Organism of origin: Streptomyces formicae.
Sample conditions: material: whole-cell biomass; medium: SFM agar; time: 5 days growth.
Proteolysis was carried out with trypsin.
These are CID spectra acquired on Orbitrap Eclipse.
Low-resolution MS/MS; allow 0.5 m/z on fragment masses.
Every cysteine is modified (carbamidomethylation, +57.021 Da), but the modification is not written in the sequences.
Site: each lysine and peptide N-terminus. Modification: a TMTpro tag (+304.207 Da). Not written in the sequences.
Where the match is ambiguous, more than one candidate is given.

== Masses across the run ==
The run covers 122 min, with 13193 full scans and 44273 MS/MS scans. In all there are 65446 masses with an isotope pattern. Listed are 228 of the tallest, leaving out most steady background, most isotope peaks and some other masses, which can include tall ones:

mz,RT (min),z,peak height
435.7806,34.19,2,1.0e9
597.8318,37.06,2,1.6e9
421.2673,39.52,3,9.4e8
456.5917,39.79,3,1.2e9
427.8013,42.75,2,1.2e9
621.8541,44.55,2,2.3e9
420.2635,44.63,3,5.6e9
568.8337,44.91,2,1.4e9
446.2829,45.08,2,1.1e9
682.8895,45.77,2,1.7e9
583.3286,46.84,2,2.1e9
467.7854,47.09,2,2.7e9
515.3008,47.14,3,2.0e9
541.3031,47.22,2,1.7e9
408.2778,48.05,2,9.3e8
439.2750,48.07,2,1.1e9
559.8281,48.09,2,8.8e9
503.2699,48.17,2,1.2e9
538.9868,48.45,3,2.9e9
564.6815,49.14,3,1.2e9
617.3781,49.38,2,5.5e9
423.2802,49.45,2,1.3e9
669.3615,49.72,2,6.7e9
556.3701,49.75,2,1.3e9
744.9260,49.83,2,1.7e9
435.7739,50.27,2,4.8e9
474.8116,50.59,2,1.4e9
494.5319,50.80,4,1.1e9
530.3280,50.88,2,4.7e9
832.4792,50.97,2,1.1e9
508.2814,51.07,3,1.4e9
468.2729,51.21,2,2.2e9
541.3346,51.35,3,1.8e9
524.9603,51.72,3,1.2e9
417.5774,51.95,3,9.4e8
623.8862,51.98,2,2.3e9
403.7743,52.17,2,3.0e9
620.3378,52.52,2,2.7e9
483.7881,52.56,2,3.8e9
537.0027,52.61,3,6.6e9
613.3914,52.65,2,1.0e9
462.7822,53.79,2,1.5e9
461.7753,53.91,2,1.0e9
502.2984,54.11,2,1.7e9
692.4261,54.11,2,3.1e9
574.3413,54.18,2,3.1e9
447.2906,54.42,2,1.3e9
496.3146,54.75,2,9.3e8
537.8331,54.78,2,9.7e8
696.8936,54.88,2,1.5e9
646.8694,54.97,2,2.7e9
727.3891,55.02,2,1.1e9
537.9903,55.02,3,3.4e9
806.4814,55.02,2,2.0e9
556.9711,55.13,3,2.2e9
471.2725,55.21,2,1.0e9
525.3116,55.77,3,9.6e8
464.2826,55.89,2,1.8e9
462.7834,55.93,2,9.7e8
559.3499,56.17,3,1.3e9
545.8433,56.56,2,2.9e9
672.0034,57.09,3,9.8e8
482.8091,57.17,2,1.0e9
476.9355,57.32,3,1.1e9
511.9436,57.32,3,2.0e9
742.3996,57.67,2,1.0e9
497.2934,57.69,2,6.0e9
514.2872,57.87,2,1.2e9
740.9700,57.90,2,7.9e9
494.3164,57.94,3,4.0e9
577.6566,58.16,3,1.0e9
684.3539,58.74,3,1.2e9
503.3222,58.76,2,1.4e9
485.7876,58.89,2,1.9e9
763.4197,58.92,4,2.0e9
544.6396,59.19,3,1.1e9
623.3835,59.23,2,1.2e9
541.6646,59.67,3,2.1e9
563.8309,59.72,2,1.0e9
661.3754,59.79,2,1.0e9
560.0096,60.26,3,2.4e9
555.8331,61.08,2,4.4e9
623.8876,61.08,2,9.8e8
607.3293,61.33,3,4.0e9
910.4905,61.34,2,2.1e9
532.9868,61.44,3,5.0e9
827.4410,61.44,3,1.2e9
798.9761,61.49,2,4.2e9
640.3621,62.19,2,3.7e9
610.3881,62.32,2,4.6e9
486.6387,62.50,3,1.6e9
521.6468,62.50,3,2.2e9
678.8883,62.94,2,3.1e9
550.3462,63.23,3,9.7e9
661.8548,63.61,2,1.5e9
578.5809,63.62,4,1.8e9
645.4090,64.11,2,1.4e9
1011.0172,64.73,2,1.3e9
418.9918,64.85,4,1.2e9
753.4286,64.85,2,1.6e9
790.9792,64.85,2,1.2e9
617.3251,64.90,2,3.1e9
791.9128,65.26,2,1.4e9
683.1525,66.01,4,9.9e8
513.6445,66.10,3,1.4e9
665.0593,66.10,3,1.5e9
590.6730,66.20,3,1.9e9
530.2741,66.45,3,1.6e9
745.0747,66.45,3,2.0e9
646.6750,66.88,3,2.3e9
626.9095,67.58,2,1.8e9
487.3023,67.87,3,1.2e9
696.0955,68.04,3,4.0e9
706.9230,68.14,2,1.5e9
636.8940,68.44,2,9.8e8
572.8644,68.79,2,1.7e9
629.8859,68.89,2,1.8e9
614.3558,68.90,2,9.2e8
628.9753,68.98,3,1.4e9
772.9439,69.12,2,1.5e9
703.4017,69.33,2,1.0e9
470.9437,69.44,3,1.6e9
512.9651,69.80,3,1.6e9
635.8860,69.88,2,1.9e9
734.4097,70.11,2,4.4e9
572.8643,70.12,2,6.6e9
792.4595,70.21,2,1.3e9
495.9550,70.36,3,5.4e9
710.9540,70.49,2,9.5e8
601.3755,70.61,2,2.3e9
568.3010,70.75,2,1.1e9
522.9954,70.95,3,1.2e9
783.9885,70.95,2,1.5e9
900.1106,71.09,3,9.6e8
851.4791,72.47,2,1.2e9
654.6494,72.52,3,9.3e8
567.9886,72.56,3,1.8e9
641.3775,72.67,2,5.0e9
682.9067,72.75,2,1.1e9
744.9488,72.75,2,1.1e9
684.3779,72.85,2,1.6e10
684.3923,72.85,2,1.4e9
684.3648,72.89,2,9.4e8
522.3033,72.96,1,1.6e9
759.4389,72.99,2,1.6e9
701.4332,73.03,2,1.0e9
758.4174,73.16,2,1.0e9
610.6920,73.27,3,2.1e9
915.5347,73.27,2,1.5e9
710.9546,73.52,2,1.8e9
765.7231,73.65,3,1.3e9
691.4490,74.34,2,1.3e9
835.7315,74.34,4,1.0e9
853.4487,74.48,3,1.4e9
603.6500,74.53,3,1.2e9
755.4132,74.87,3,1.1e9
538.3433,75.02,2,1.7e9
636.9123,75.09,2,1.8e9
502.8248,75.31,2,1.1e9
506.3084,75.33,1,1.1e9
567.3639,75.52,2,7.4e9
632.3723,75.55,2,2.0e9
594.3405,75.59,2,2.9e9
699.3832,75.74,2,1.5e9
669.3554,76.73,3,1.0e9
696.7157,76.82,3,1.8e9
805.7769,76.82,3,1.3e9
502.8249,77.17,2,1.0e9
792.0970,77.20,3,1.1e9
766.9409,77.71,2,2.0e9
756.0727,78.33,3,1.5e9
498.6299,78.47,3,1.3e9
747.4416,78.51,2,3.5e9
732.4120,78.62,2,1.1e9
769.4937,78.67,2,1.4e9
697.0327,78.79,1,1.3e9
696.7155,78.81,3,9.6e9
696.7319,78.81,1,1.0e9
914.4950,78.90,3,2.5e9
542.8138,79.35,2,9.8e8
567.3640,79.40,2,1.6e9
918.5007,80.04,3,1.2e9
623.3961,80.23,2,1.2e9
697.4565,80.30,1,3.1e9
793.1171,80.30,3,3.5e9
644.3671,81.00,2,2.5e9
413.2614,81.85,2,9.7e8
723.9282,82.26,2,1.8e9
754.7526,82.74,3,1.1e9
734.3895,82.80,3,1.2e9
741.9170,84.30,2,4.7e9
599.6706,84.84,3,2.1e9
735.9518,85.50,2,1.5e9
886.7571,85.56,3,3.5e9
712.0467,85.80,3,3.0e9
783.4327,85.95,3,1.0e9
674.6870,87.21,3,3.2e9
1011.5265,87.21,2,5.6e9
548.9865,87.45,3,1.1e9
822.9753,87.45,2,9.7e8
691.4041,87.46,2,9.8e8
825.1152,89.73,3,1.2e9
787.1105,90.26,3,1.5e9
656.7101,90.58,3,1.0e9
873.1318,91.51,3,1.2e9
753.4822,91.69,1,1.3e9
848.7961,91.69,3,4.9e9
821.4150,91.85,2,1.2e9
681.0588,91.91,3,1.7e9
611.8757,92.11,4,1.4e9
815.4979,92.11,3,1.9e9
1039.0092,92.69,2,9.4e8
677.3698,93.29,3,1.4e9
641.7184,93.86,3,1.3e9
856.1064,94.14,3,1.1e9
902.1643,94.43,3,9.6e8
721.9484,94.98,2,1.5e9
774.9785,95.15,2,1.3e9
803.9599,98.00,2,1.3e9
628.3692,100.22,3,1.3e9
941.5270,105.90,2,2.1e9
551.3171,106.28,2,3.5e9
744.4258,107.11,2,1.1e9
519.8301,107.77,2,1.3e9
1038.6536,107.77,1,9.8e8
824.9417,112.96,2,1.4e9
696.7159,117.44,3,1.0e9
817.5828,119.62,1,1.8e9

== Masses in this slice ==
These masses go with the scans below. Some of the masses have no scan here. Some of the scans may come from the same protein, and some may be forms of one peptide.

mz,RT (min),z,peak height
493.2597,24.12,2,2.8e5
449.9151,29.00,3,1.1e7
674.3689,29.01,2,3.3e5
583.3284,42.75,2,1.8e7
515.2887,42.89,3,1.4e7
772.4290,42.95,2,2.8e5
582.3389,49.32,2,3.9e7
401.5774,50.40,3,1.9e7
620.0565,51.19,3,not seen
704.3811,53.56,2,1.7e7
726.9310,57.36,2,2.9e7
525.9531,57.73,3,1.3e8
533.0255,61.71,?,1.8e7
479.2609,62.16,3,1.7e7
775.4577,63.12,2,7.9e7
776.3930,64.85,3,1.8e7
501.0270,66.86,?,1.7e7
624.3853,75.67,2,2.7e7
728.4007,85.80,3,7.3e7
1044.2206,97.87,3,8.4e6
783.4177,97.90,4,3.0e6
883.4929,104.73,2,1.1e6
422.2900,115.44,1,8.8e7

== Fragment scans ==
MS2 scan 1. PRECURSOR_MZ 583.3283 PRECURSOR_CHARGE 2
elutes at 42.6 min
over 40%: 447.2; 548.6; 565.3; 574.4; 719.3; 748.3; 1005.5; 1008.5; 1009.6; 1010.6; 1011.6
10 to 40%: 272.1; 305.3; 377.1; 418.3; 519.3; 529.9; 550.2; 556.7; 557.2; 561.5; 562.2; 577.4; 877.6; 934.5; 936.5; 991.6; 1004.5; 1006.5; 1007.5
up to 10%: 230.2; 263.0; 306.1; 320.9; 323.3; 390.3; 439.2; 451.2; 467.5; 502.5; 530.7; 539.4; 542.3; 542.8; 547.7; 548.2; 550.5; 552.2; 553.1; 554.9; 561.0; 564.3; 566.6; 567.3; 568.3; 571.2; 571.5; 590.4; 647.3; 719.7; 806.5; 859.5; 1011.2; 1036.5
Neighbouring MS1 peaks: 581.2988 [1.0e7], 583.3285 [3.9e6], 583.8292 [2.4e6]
Sequence: LTAESAGGR - very strong
Explained peaks:
ion	m/z
y(5)	447.2
y(7)	647.3
y(8)	748.3
b(1)	418.3
b(2)	519.3
b(3)	590.4
b(4)	719.3
b(5)	806.5
b(6)	877.6
b(7)	934.5
b(8)	991.6
y(3)-NH3	272.1
b(6)-H2O	859.5
a(1)	390.3
parent-H2O^2+	574.4

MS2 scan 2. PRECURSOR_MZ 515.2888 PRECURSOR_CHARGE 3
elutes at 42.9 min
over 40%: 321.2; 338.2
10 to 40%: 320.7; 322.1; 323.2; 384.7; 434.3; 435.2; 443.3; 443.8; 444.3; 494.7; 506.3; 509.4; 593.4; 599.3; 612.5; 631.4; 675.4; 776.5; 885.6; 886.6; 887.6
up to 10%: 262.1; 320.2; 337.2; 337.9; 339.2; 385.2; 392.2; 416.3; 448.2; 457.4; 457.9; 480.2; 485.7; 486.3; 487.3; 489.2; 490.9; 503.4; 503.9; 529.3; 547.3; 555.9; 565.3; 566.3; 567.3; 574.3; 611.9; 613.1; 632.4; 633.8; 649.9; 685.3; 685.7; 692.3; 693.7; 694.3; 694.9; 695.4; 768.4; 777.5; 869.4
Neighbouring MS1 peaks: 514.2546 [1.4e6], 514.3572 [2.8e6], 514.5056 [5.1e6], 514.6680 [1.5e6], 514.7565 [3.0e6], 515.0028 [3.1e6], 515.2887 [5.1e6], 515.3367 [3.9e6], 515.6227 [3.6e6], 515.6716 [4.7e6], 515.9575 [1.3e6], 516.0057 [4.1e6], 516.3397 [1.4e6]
Sequence: ELQTHGSAGLAR - very strong
Explained peaks:
ion	m/z
y(4)	416.3
y(6)	574.3
y(7)	631.4
y(8)	768.4
y(8)^2+	384.7
y(9)	869.4
b(1)	434.3
b(3)	675.4
b(3)^2+	338.2
b(4)	776.5
b(5)^2+	457.4
b(6)^2+	485.7
b(9)^2+	593.4
b(10)^2+	649.9
y(11)^2+ or b(8)-H2O^2+	555.9
parent-H2O^3+	509.4
y(7) M+1	632.4
b(4) M+1	777.5

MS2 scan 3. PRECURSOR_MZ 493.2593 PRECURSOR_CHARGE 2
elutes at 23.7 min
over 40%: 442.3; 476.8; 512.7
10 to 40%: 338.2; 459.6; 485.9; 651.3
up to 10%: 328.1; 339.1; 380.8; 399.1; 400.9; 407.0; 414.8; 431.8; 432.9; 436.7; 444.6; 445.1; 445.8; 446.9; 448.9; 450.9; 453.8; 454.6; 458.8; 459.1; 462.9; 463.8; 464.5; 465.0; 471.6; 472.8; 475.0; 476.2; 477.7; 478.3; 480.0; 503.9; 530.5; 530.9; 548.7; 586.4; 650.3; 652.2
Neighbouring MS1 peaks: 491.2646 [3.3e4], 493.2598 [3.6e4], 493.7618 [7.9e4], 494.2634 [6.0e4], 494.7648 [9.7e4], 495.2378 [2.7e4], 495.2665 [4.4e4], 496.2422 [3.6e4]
Sequence: no peptide assigned

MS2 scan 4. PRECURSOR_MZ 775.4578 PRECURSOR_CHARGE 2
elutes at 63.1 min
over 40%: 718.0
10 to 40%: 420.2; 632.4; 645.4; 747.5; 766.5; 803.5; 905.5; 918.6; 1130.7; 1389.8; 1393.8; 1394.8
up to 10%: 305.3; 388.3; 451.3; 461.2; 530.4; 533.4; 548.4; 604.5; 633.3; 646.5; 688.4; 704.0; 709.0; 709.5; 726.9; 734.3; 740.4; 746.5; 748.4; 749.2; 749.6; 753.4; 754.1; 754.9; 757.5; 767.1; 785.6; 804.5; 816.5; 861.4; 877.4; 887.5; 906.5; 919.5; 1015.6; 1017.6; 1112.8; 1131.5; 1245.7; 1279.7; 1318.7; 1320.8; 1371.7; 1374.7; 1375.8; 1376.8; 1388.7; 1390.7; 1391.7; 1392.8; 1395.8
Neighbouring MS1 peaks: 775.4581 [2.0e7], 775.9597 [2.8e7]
Sequence: DLVDGTPKP - very strong
Explained peaks:
ion	m/z
y(2)	548.4
y(3)	645.4
y(4)	746.5
y(5)	803.5
y(6)	918.6
y(7)	1017.6
y(8)	1130.7
b(1)	420.2
b(2)	533.4
b(3)	632.4
b(4)	747.5
b(5)	804.5
b(6)	905.5
b(8)^2+	718.0
y(2)-H2O	530.4
y(5)-H2O	785.6
b(6)-H2O	887.5
a(6)	877.4
parent-H2O^2+	766.5
b(3) M+1	633.3
y(3) M+1	646.5
b(4) M+1	748.4
b(6) M+1	906.5
y(6) M+1	919.5
y(8) M+1	1131.5

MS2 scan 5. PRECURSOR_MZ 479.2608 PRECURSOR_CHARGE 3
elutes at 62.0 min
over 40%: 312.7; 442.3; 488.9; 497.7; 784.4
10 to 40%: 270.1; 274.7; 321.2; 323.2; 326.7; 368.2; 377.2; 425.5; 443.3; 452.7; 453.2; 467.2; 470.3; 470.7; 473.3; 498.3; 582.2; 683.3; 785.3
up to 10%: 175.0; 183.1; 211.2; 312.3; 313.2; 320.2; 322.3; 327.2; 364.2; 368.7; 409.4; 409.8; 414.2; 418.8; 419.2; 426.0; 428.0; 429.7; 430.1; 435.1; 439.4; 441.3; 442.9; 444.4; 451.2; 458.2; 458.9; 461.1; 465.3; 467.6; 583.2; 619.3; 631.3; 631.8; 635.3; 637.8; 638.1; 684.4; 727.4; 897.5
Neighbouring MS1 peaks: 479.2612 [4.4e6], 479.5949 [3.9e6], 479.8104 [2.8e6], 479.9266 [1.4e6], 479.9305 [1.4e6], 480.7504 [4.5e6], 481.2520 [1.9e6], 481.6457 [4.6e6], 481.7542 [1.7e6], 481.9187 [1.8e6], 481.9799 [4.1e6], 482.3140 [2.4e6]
Sequence: HPLTTFMER - very strong
Explained peaks:
ion	m/z
y(1)	175.0
y(3)	435.1
y(4)	582.2
y(5)	683.3
y(6)	784.4
y(7)	897.5
y(8)^2+	497.7
b(1)	442.3
b(2)^2+	270.1
b(3)^2+	326.7
b(4)^2+	377.2
b(5)^2+	428.0
b(8)^2+	631.3
y(8)-H2O^2+	488.9
b(4)-H2O^2+	368.2
b(5)-H2O^2+	418.8
a(1)	414.2
parent-H2O^3+	473.3
y(4) M+1	583.2
y(5) M+1	684.4
y(6) M+1	785.3

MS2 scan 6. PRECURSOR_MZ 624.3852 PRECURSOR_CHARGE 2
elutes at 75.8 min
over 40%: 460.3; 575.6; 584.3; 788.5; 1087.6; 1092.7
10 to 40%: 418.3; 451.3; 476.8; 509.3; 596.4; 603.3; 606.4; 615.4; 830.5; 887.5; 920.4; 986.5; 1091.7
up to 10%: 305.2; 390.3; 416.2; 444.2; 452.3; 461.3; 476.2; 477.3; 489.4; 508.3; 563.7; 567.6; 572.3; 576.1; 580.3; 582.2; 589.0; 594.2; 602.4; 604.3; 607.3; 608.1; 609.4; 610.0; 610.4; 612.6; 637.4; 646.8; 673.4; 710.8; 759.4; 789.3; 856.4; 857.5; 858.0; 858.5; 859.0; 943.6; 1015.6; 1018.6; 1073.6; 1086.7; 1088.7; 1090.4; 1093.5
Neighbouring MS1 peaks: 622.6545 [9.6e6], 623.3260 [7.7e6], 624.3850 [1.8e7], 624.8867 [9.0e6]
Sequence: LALADVVSR - very strong
Explained peaks:
ion	m/z
y(4)	460.3
y(7)	759.4
y(8)	830.5
b(1)	418.3
b(2)	489.4
b(3)	602.4
b(4)	673.4
b(5)	788.5
b(6)	887.5
b(7)	986.5
b(8)	1073.6
a(1)	390.3
parent-H2O^2+	615.4
b(5) M+1	789.3

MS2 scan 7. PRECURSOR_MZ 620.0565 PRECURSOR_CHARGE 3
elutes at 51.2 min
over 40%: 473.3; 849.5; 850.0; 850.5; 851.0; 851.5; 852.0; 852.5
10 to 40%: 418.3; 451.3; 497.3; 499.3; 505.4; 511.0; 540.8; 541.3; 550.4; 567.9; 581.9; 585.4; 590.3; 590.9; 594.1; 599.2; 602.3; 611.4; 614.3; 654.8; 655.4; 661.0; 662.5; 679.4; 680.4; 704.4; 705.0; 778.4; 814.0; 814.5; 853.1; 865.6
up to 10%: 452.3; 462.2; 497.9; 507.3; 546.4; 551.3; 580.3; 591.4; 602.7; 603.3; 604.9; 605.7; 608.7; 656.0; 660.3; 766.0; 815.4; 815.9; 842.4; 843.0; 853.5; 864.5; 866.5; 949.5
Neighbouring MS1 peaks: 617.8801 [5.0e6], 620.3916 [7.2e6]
Sequence: KGAGASVEVK - very strong
Explained peaks:
ion	m/z
y(1)	451.3
y(2)	550.4
y(3)	679.4
y(4)	778.4
b(6)^2+	540.8
b(7)^2+	590.3
b(8)^2+	654.8
b(9)^2+	704.4
y(7)^2+ or b(5)^2+	497.3
b(3) or y(5)	865.6
parent-H2O^3+	614.3
y(1) M+1	452.3
y(2) M+1	551.3

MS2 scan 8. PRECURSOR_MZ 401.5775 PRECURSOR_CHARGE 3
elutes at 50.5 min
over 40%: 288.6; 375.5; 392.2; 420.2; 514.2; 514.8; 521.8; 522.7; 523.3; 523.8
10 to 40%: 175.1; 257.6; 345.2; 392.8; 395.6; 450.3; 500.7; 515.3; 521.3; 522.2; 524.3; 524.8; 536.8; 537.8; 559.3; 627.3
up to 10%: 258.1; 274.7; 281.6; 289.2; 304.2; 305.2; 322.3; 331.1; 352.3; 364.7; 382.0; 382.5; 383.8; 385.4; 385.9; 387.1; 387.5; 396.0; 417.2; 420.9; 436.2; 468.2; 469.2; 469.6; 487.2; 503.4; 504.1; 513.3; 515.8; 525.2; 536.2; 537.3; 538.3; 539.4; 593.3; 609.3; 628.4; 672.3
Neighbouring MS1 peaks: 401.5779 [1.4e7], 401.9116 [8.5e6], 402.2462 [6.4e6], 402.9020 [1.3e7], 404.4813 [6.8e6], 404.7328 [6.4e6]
Sequence: DRLPLER - very strong
Explained peaks:
ion	m/z
y(1)	175.1
y(2)	304.2
y(3)	417.2
y(4)	514.2
y(4)^2+	257.6
y(5)	627.3
b(1)	420.2
b(2)^2+	288.6
b(3)^2+	345.2
b(5)^2+	450.3
b(6)^2+	514.8
b(2)-NH3	559.3
a(1) or y(6)^2+	392.2
parent-H2O^3+	395.6
y(5) M+1	628.4

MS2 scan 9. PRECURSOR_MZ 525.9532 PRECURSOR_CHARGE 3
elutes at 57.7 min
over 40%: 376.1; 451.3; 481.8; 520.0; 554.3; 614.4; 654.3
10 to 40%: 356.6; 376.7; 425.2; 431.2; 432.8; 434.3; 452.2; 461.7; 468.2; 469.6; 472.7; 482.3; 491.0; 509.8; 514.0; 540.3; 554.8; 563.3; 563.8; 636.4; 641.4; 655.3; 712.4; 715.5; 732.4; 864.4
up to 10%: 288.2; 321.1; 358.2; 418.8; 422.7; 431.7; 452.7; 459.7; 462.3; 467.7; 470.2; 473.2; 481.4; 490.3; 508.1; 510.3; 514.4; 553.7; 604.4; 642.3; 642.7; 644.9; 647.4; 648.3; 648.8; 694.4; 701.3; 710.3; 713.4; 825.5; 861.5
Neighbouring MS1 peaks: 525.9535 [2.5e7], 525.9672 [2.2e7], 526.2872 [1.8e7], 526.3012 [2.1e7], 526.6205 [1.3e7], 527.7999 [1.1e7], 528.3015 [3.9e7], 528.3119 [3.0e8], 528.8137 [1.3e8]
Sequence: EYGPLATDHLR - very strong
Explained peaks:
ion	m/z
y(2)	288.2
y(3)	425.2
y(4)	540.3
y(5)	641.4
y(6)	712.4
y(6)^2+	356.6
y(7)	825.5
y(8)^2+	461.7
y(9)^2+	490.3
b(1)	434.3
b(3)	654.3
b(5)	864.4
b(5)^2+	432.8
b(6)^2+	468.2
b(9)^2+	644.9
b(10)^2+	701.3
parent-H2O^3+	520.0
y(5) M+1	642.3
b(3) M+1	655.3
y(6) M+1	713.4

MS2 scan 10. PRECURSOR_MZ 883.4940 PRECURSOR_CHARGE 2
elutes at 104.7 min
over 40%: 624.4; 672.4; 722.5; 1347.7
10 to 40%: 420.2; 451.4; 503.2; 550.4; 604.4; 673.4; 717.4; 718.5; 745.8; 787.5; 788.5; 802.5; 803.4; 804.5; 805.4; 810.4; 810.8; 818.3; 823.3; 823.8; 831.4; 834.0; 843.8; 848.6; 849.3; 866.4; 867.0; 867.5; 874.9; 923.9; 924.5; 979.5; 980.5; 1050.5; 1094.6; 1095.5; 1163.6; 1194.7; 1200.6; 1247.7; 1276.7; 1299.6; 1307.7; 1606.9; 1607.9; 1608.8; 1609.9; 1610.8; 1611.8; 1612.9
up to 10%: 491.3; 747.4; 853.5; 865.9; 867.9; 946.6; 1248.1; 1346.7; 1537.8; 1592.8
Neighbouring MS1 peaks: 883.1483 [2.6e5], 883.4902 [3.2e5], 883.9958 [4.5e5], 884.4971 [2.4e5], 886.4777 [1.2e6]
Sequence: DALLFDDVLWVR - strong
Explained peaks:
ion	m/z
y(5)	672.4
y(6)	787.5
y(11)	1346.7
b(1)	420.2
b(2)	491.3
b(3)	604.4
b(4)	717.4
b(6)	979.5
b(7)	1094.6

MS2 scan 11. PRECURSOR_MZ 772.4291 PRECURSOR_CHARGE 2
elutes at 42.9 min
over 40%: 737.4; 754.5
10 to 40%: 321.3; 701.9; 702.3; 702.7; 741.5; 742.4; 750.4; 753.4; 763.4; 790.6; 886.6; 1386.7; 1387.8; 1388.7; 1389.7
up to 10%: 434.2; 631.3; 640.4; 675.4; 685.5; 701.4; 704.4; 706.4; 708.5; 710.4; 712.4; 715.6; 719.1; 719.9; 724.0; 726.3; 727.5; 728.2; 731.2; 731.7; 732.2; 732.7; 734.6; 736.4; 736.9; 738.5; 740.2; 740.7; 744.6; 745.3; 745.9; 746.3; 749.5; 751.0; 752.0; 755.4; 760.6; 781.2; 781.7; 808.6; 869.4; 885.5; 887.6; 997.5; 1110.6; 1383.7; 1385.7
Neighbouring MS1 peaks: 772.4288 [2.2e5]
The same neutral mass as scan 2, in a different charge state and at about the same time. Recurring here: scan 2's b(1), b(3), y(7) and y(9).
Sequence: ELQTHGSAGLAR - strong
Explained peaks:
ion	m/z
y(7)	631.3
y(9)	869.4
y(10)	997.5
y(11)	1110.6
b(1)	434.2
b(3)	675.4
y(8)-H2O	750.4
a(5)	885.5
parent-H2O^2+	763.4

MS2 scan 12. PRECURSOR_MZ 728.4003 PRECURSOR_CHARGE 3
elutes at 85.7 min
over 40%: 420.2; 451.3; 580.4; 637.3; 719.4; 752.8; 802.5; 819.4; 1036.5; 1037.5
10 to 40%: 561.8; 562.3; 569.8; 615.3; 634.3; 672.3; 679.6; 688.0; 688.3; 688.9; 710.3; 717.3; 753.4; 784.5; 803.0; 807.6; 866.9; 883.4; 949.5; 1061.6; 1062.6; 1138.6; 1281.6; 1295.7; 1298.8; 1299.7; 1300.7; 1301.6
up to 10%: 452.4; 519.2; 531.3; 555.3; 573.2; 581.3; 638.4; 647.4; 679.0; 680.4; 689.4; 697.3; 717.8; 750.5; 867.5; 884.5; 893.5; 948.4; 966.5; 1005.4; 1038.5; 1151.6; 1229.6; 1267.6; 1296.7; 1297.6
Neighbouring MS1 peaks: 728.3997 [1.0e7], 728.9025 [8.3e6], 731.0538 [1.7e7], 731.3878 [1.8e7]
Sequence: AGDDLGDLPAFGAVEK - very strong
Explained peaks:
ion	m/z
y(1)	451.3
y(2)	580.4
y(3)	679.6
y(4)	750.5
y(5)	807.6
y(8)^2+	561.8
b(7)	948.4
b(8)	1061.6
b(10)	1229.6
b(10)^2+	615.3
b(11)^2+	688.9
b(12)^2+	717.3
b(13)^2+	752.8
b(14)^2+	802.5
b(15)^2+ or y(14)-H2O^2+	866.9
y(1) M+1	452.4
y(2) M+1	581.3
y(3) M+1	680.4
b(8) M+1	1062.6

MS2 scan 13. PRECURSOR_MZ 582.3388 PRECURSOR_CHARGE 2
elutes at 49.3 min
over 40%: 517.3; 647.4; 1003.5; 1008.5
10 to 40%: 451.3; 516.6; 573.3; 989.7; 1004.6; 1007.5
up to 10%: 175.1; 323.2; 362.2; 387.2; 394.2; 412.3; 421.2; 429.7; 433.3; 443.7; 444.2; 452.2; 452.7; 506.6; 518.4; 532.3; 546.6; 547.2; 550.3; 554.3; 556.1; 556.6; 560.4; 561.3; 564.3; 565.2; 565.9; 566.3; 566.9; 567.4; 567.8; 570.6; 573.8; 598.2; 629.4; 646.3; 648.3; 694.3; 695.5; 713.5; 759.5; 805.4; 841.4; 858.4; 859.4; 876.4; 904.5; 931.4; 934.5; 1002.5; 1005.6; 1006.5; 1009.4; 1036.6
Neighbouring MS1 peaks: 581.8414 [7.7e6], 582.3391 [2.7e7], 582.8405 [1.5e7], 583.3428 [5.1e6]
Sequence: GAVDASALR - very strong
Explained peaks:
ion	m/z
y(1)	175.1
y(5)	517.3
b(1)	362.2
b(2)	433.3
b(3)	532.3
b(4)	647.4
b(6)	805.4
b(7)	876.4
b(8)	989.7
y(7)-H2O	713.5
b(4)-H2O	629.4
b(7)-H2O	858.4
parent-H2O^2+	573.3
y(5) M+1	518.4
b(4) M+1	648.3

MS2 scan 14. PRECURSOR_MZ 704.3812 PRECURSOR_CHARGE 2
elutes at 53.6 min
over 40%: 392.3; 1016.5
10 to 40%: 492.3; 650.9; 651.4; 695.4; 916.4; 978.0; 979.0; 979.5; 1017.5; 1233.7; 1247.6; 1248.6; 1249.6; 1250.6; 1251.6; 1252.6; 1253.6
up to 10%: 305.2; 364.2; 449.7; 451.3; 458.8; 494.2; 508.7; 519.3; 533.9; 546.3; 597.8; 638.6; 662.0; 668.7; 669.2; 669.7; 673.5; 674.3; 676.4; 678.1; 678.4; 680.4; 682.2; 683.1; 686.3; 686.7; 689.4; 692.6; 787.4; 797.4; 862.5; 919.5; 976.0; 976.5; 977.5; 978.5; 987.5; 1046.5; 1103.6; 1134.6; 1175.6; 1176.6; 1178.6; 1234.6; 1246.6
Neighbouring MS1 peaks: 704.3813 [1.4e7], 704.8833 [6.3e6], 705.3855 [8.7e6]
Sequence: SPGPGSEAFVR - very strong
Explained peaks:
ion	m/z
y(4)	492.3
y(8)	862.5
y(9)	919.5
y(10)	1016.5
y(10)^2+	508.7
b(1)	392.3
b(3)	546.3
b(6)	787.4
b(7)	916.4
b(8)	987.5
b(9)	1134.6
b(10)	1233.7
a(1)	364.2
parent-H2O^2+	695.4
y(10) M+1	1017.5
b(10) M+1	1234.6

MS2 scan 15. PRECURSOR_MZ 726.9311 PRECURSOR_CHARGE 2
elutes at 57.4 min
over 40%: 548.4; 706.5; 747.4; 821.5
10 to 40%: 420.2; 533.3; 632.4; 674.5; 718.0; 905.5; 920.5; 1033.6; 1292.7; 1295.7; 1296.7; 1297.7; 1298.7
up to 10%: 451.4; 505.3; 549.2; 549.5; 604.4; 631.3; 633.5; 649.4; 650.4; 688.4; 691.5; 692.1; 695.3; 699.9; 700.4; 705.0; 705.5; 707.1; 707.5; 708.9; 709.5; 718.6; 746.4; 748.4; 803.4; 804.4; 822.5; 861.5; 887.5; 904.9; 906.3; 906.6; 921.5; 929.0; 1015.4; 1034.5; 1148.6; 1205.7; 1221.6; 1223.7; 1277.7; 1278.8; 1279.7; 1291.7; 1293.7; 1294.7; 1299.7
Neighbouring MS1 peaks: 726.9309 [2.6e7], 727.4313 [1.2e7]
Relative to scan 4, the neutral mass is about 97.05 Da lighter. The peaks in common include that scan's b(1), b(2), b(3), b(4) and b(6). Shifted by that mass: scan 4's y(2) to 451.4 (y(1) here), y(3) to 548.4 (y(2) here), y(4) to 649.4 (y(3) here), y(5) to 706.5 (y(4) here), y(6) to 821.5 (y(5) here).
Sequence: DLVDGTPK - very strong
Explained peaks:
ion	m/z
y(1)	451.4
y(2)	548.4
y(3)	649.4
y(4)	706.5
y(5)	821.5
y(6)	920.5
y(7)	1033.6
b(1)	420.2
b(2)	533.3
b(3)	632.4
b(4)	747.4
b(6)	905.5
y(4)-H2O	688.4
y(5)-H2O	803.4
b(6)-H2O	887.5
a(2)	505.3
a(3)	604.4
parent-H2O^2+	718.0
y(2) M+1	549.2
b(3) M+1	633.5
b(4) M+1	748.4
y(5) M+1	822.5
y(6) M+1	921.5
y(7) M+1	1034.5

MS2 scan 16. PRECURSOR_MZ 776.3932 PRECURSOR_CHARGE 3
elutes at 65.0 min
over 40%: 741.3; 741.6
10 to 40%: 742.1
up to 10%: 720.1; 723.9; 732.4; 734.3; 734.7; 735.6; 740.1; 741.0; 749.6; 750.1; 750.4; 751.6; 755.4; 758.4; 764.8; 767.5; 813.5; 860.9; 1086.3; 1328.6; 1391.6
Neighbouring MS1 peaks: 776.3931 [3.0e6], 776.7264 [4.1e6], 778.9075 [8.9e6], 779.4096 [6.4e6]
Sequence: not identified

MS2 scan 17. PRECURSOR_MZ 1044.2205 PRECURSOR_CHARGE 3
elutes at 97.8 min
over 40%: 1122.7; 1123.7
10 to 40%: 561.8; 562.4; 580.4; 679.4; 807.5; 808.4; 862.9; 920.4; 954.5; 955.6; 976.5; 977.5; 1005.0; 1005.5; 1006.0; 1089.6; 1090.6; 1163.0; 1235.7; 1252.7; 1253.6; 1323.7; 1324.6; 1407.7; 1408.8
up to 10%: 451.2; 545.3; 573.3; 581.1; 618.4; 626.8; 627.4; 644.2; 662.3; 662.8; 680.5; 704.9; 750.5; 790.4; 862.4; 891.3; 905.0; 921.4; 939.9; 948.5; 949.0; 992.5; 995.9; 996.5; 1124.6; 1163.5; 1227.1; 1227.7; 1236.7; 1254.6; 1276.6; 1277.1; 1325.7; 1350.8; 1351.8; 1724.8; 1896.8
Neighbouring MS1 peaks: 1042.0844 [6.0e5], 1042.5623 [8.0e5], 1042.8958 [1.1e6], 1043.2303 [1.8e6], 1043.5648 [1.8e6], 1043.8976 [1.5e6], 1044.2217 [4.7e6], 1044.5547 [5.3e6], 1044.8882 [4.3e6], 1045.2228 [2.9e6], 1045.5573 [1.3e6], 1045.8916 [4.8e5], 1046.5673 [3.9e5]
Against scan 12, the neutral mass is about 947.46 Da heavier. Recurring here: scan 12's y(1), y(2), y(3), y(4), y(5) and y(8)^2+. Shifted by that mass, divided by the ion's charge: scan 12's b(14)^2+ to 1276.6 (b(23)^2+ here).
Sequence: EVGAESVLYAGDDLGDLPAFGAVEK - very strong
Explained peaks:
ion	m/z
y(1)	451.2
y(2)	580.4
y(3)	679.4
y(4)	750.5
y(5)	807.5
y(6)	954.5
y(8)	1122.7
y(8)^2+	561.8
y(9)	1235.7
y(9)^2+	618.4
y(10)	1350.8
y(11)	1407.7
y(15)^2+	905.0
b(5)	790.4
b(7)	976.5
b(8)	1089.6
b(8)^2+	545.3
b(9)	1252.7
b(9)^2+	626.8
b(10)	1323.7
b(14)^2+	862.4
b(16)^2+	949.0
b(17)^2+	1005.0
b(23)^2+	1276.6
b(3)-NH3	573.3
b(17)-H2O^2+	995.9
a(3) or y(2)-H2O	562.4
y(3) M+1	680.5
y(5) M+1	808.4
b(7) M+1	977.5
b(8) M+1	1090.6
y(8) M+1	1123.7
y(9) M+1	1236.7
b(9) M+1	1253.6
b(10) M+1	1324.6
y(10) M+1	1351.8
y(11) M+1	1408.8

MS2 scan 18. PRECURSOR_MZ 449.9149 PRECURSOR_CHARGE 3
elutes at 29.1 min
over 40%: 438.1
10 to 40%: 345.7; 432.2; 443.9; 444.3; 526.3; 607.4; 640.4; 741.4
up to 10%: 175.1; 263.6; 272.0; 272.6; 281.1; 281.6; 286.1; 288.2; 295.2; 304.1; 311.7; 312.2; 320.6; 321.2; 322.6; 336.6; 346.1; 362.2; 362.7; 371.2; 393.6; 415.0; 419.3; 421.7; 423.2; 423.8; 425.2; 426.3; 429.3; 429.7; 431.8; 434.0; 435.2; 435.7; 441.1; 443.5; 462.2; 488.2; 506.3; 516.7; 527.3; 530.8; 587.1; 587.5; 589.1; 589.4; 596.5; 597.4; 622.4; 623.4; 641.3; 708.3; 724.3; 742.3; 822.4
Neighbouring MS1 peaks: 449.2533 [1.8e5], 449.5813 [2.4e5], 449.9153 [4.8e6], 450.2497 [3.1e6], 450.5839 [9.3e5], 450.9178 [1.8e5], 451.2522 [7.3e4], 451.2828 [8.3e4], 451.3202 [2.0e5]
Sequence: NSTTNTHLR - very strong
Explained peaks:
ion	m/z
y(1)	175.1
y(2)	288.2
y(3)	425.2
y(4)	526.3
y(4)^2+	263.6
y(5)	640.4
y(5)^2+	320.6
y(6)	741.4
y(6)^2+	371.2
y(7)^2+	421.7
b(1)	419.3
b(2)	506.3
b(3)	607.4
b(4)	708.3
b(5)	822.4
b(7)^2+	530.8
b(2)-H2O	488.2
b(4)-H2O^2+	345.7
parent-H2O^3+	443.9
y(4) M+1	527.3
y(5) M+1	641.3
y(6) M+1	742.3

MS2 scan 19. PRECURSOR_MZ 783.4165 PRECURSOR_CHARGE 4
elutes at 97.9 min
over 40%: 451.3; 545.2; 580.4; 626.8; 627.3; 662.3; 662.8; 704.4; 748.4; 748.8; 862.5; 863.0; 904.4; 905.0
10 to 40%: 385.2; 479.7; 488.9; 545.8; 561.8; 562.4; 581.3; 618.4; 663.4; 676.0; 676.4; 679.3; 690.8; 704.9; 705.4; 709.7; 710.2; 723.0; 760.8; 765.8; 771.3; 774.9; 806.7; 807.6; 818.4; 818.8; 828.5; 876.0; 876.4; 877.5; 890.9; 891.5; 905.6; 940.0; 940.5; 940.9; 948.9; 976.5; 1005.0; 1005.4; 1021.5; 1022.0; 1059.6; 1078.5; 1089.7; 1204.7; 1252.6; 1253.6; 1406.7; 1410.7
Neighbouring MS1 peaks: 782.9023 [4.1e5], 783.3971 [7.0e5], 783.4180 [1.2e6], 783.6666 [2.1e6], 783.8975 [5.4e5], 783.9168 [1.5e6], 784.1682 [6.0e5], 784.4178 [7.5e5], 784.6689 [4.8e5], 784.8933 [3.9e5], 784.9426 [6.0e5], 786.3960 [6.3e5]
The same neutral mass as scan 17, at another charge and at about the same time. Shared peaks include scan 17's b(16)^2+, b(17)^2+, y(1), y(2), y(3), y(5), y(8)^2+ and y(9)^2+.
Sequence: EVGAESVLYAGDDLGDLPAFGAVEK - very strong
Explained peaks:
ion	m/z
y(1)	451.3
y(2)	580.4
y(3)	679.3
y(5)	807.6
y(8)^2+	561.8
y(9)^2+	618.4
y(10)^2+	676.0
y(11)^2+	704.4
y(12)^2+	760.8
y(13)^2+	818.8
y(14)^2+	876.0
y(15)^2+	904.4
y(16)^2+	940.0
y(17)^2+	1021.5
y(18)^2+	1078.5
b(7)	976.5
b(8)	1089.7
b(9)	1252.6
b(12)^2+	748.8
b(14)^2+	862.5
b(15)^2+	890.9
b(16)^2+	948.9
b(17)^2+	1005.0
a(3) or y(2)-H2O	562.4
y(2) M+1	581.3
b(9) M+1	1253.6

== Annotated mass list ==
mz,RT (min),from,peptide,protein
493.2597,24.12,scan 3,unknown,-
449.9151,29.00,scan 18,NSTTNTHLR,arcA
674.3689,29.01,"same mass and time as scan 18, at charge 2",NSTTNTHLR,arcA
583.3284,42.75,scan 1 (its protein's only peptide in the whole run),LTAESAGGR,Magnesium and cobalt efflux protein CorC (A0A291Q8C5) (rests on one peptide)
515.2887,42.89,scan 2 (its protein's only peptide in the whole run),ELQTHGSAGLAR,Dihydrofolate reductase (A0A291QJJ3) (rests on one peptide)
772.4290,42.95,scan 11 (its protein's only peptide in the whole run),ELQTHGSAGLAR,Dihydrofolate reductase (A0A291QJJ3) (rests on one peptide)
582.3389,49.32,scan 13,GAVDASALR,"Siderophore biosynthesis non-ribosomal peptide synthetase modules, Bacillibactin synthetase component F (A0A291Q1Y7)"
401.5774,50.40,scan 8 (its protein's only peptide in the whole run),DRLPLER,"Transcriptional regulator, TetR family (A0A291QLU7) (rests on one peptide)"
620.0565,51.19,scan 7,KGAGASVEVK,rplL
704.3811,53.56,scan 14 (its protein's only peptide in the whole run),SPGPGSEAFVR,Deoxyribodipyrimidine photolyase (A0A291QCQ9) (rests on one peptide)
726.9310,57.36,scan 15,DLVDGTPK,rplL
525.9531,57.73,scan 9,EYGPLATDHLR,arcA
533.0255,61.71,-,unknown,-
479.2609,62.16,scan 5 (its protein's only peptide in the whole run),HPLTTFMER,pheS (rests on one peptide)
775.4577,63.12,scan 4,DLVDGTPKP,rplL
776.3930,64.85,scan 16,unknown,-
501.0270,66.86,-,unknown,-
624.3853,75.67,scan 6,LALADVVSR,"Siderophore biosynthesis non-ribosomal peptide synthetase modules, Bacillibactin synthetase component F (A0A291Q1Y7)"
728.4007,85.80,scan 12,AGDDLGDLPAFGAVEK,Trehalose 6-phosphate phosphatase (A0A291QB58)
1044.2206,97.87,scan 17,EVGAESVLYAGDDLGDLPAFGAVEK,Trehalose 6-phosphate phosphatase (A0A291QB58)
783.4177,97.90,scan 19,EVGAESVLYAGDDLGDLPAFGAVEK,Trehalose 6-phosphate phosphatase (A0A291QB58)
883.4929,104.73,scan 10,DALLFDDVLWVR,arcA
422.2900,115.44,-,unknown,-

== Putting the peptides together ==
- Scans 4, 7 and 15: 3 peptides of Large ribosomal subunit protein bL12 (rplL, A0A291QEC0). These scans cover residues 93-101 and 119-128 of its 128 residues.
- Scans 6 and 13: 2 peptides of Siderophore biosynthesis non-ribosomal peptide synthetase modules, Bacillibactin synthetase component F (KY5_0487c, A0A291Q1Y7). These scans cover residues 284-301 of its 3286 residues.
- Scans 9, 10 and 18: 3 peptides of Arginine deiminase (arcA, A0A291QI64). These scans cover residues 33-44, 93-103 and 366-374 of its 410 residues.
- Scans 12, 17 and 19: 2 peptides of Trehalose 6-phosphate phosphatase (KY5_3677c, A0A291QB58). These scans cover residues 216-240 of its 287 residues.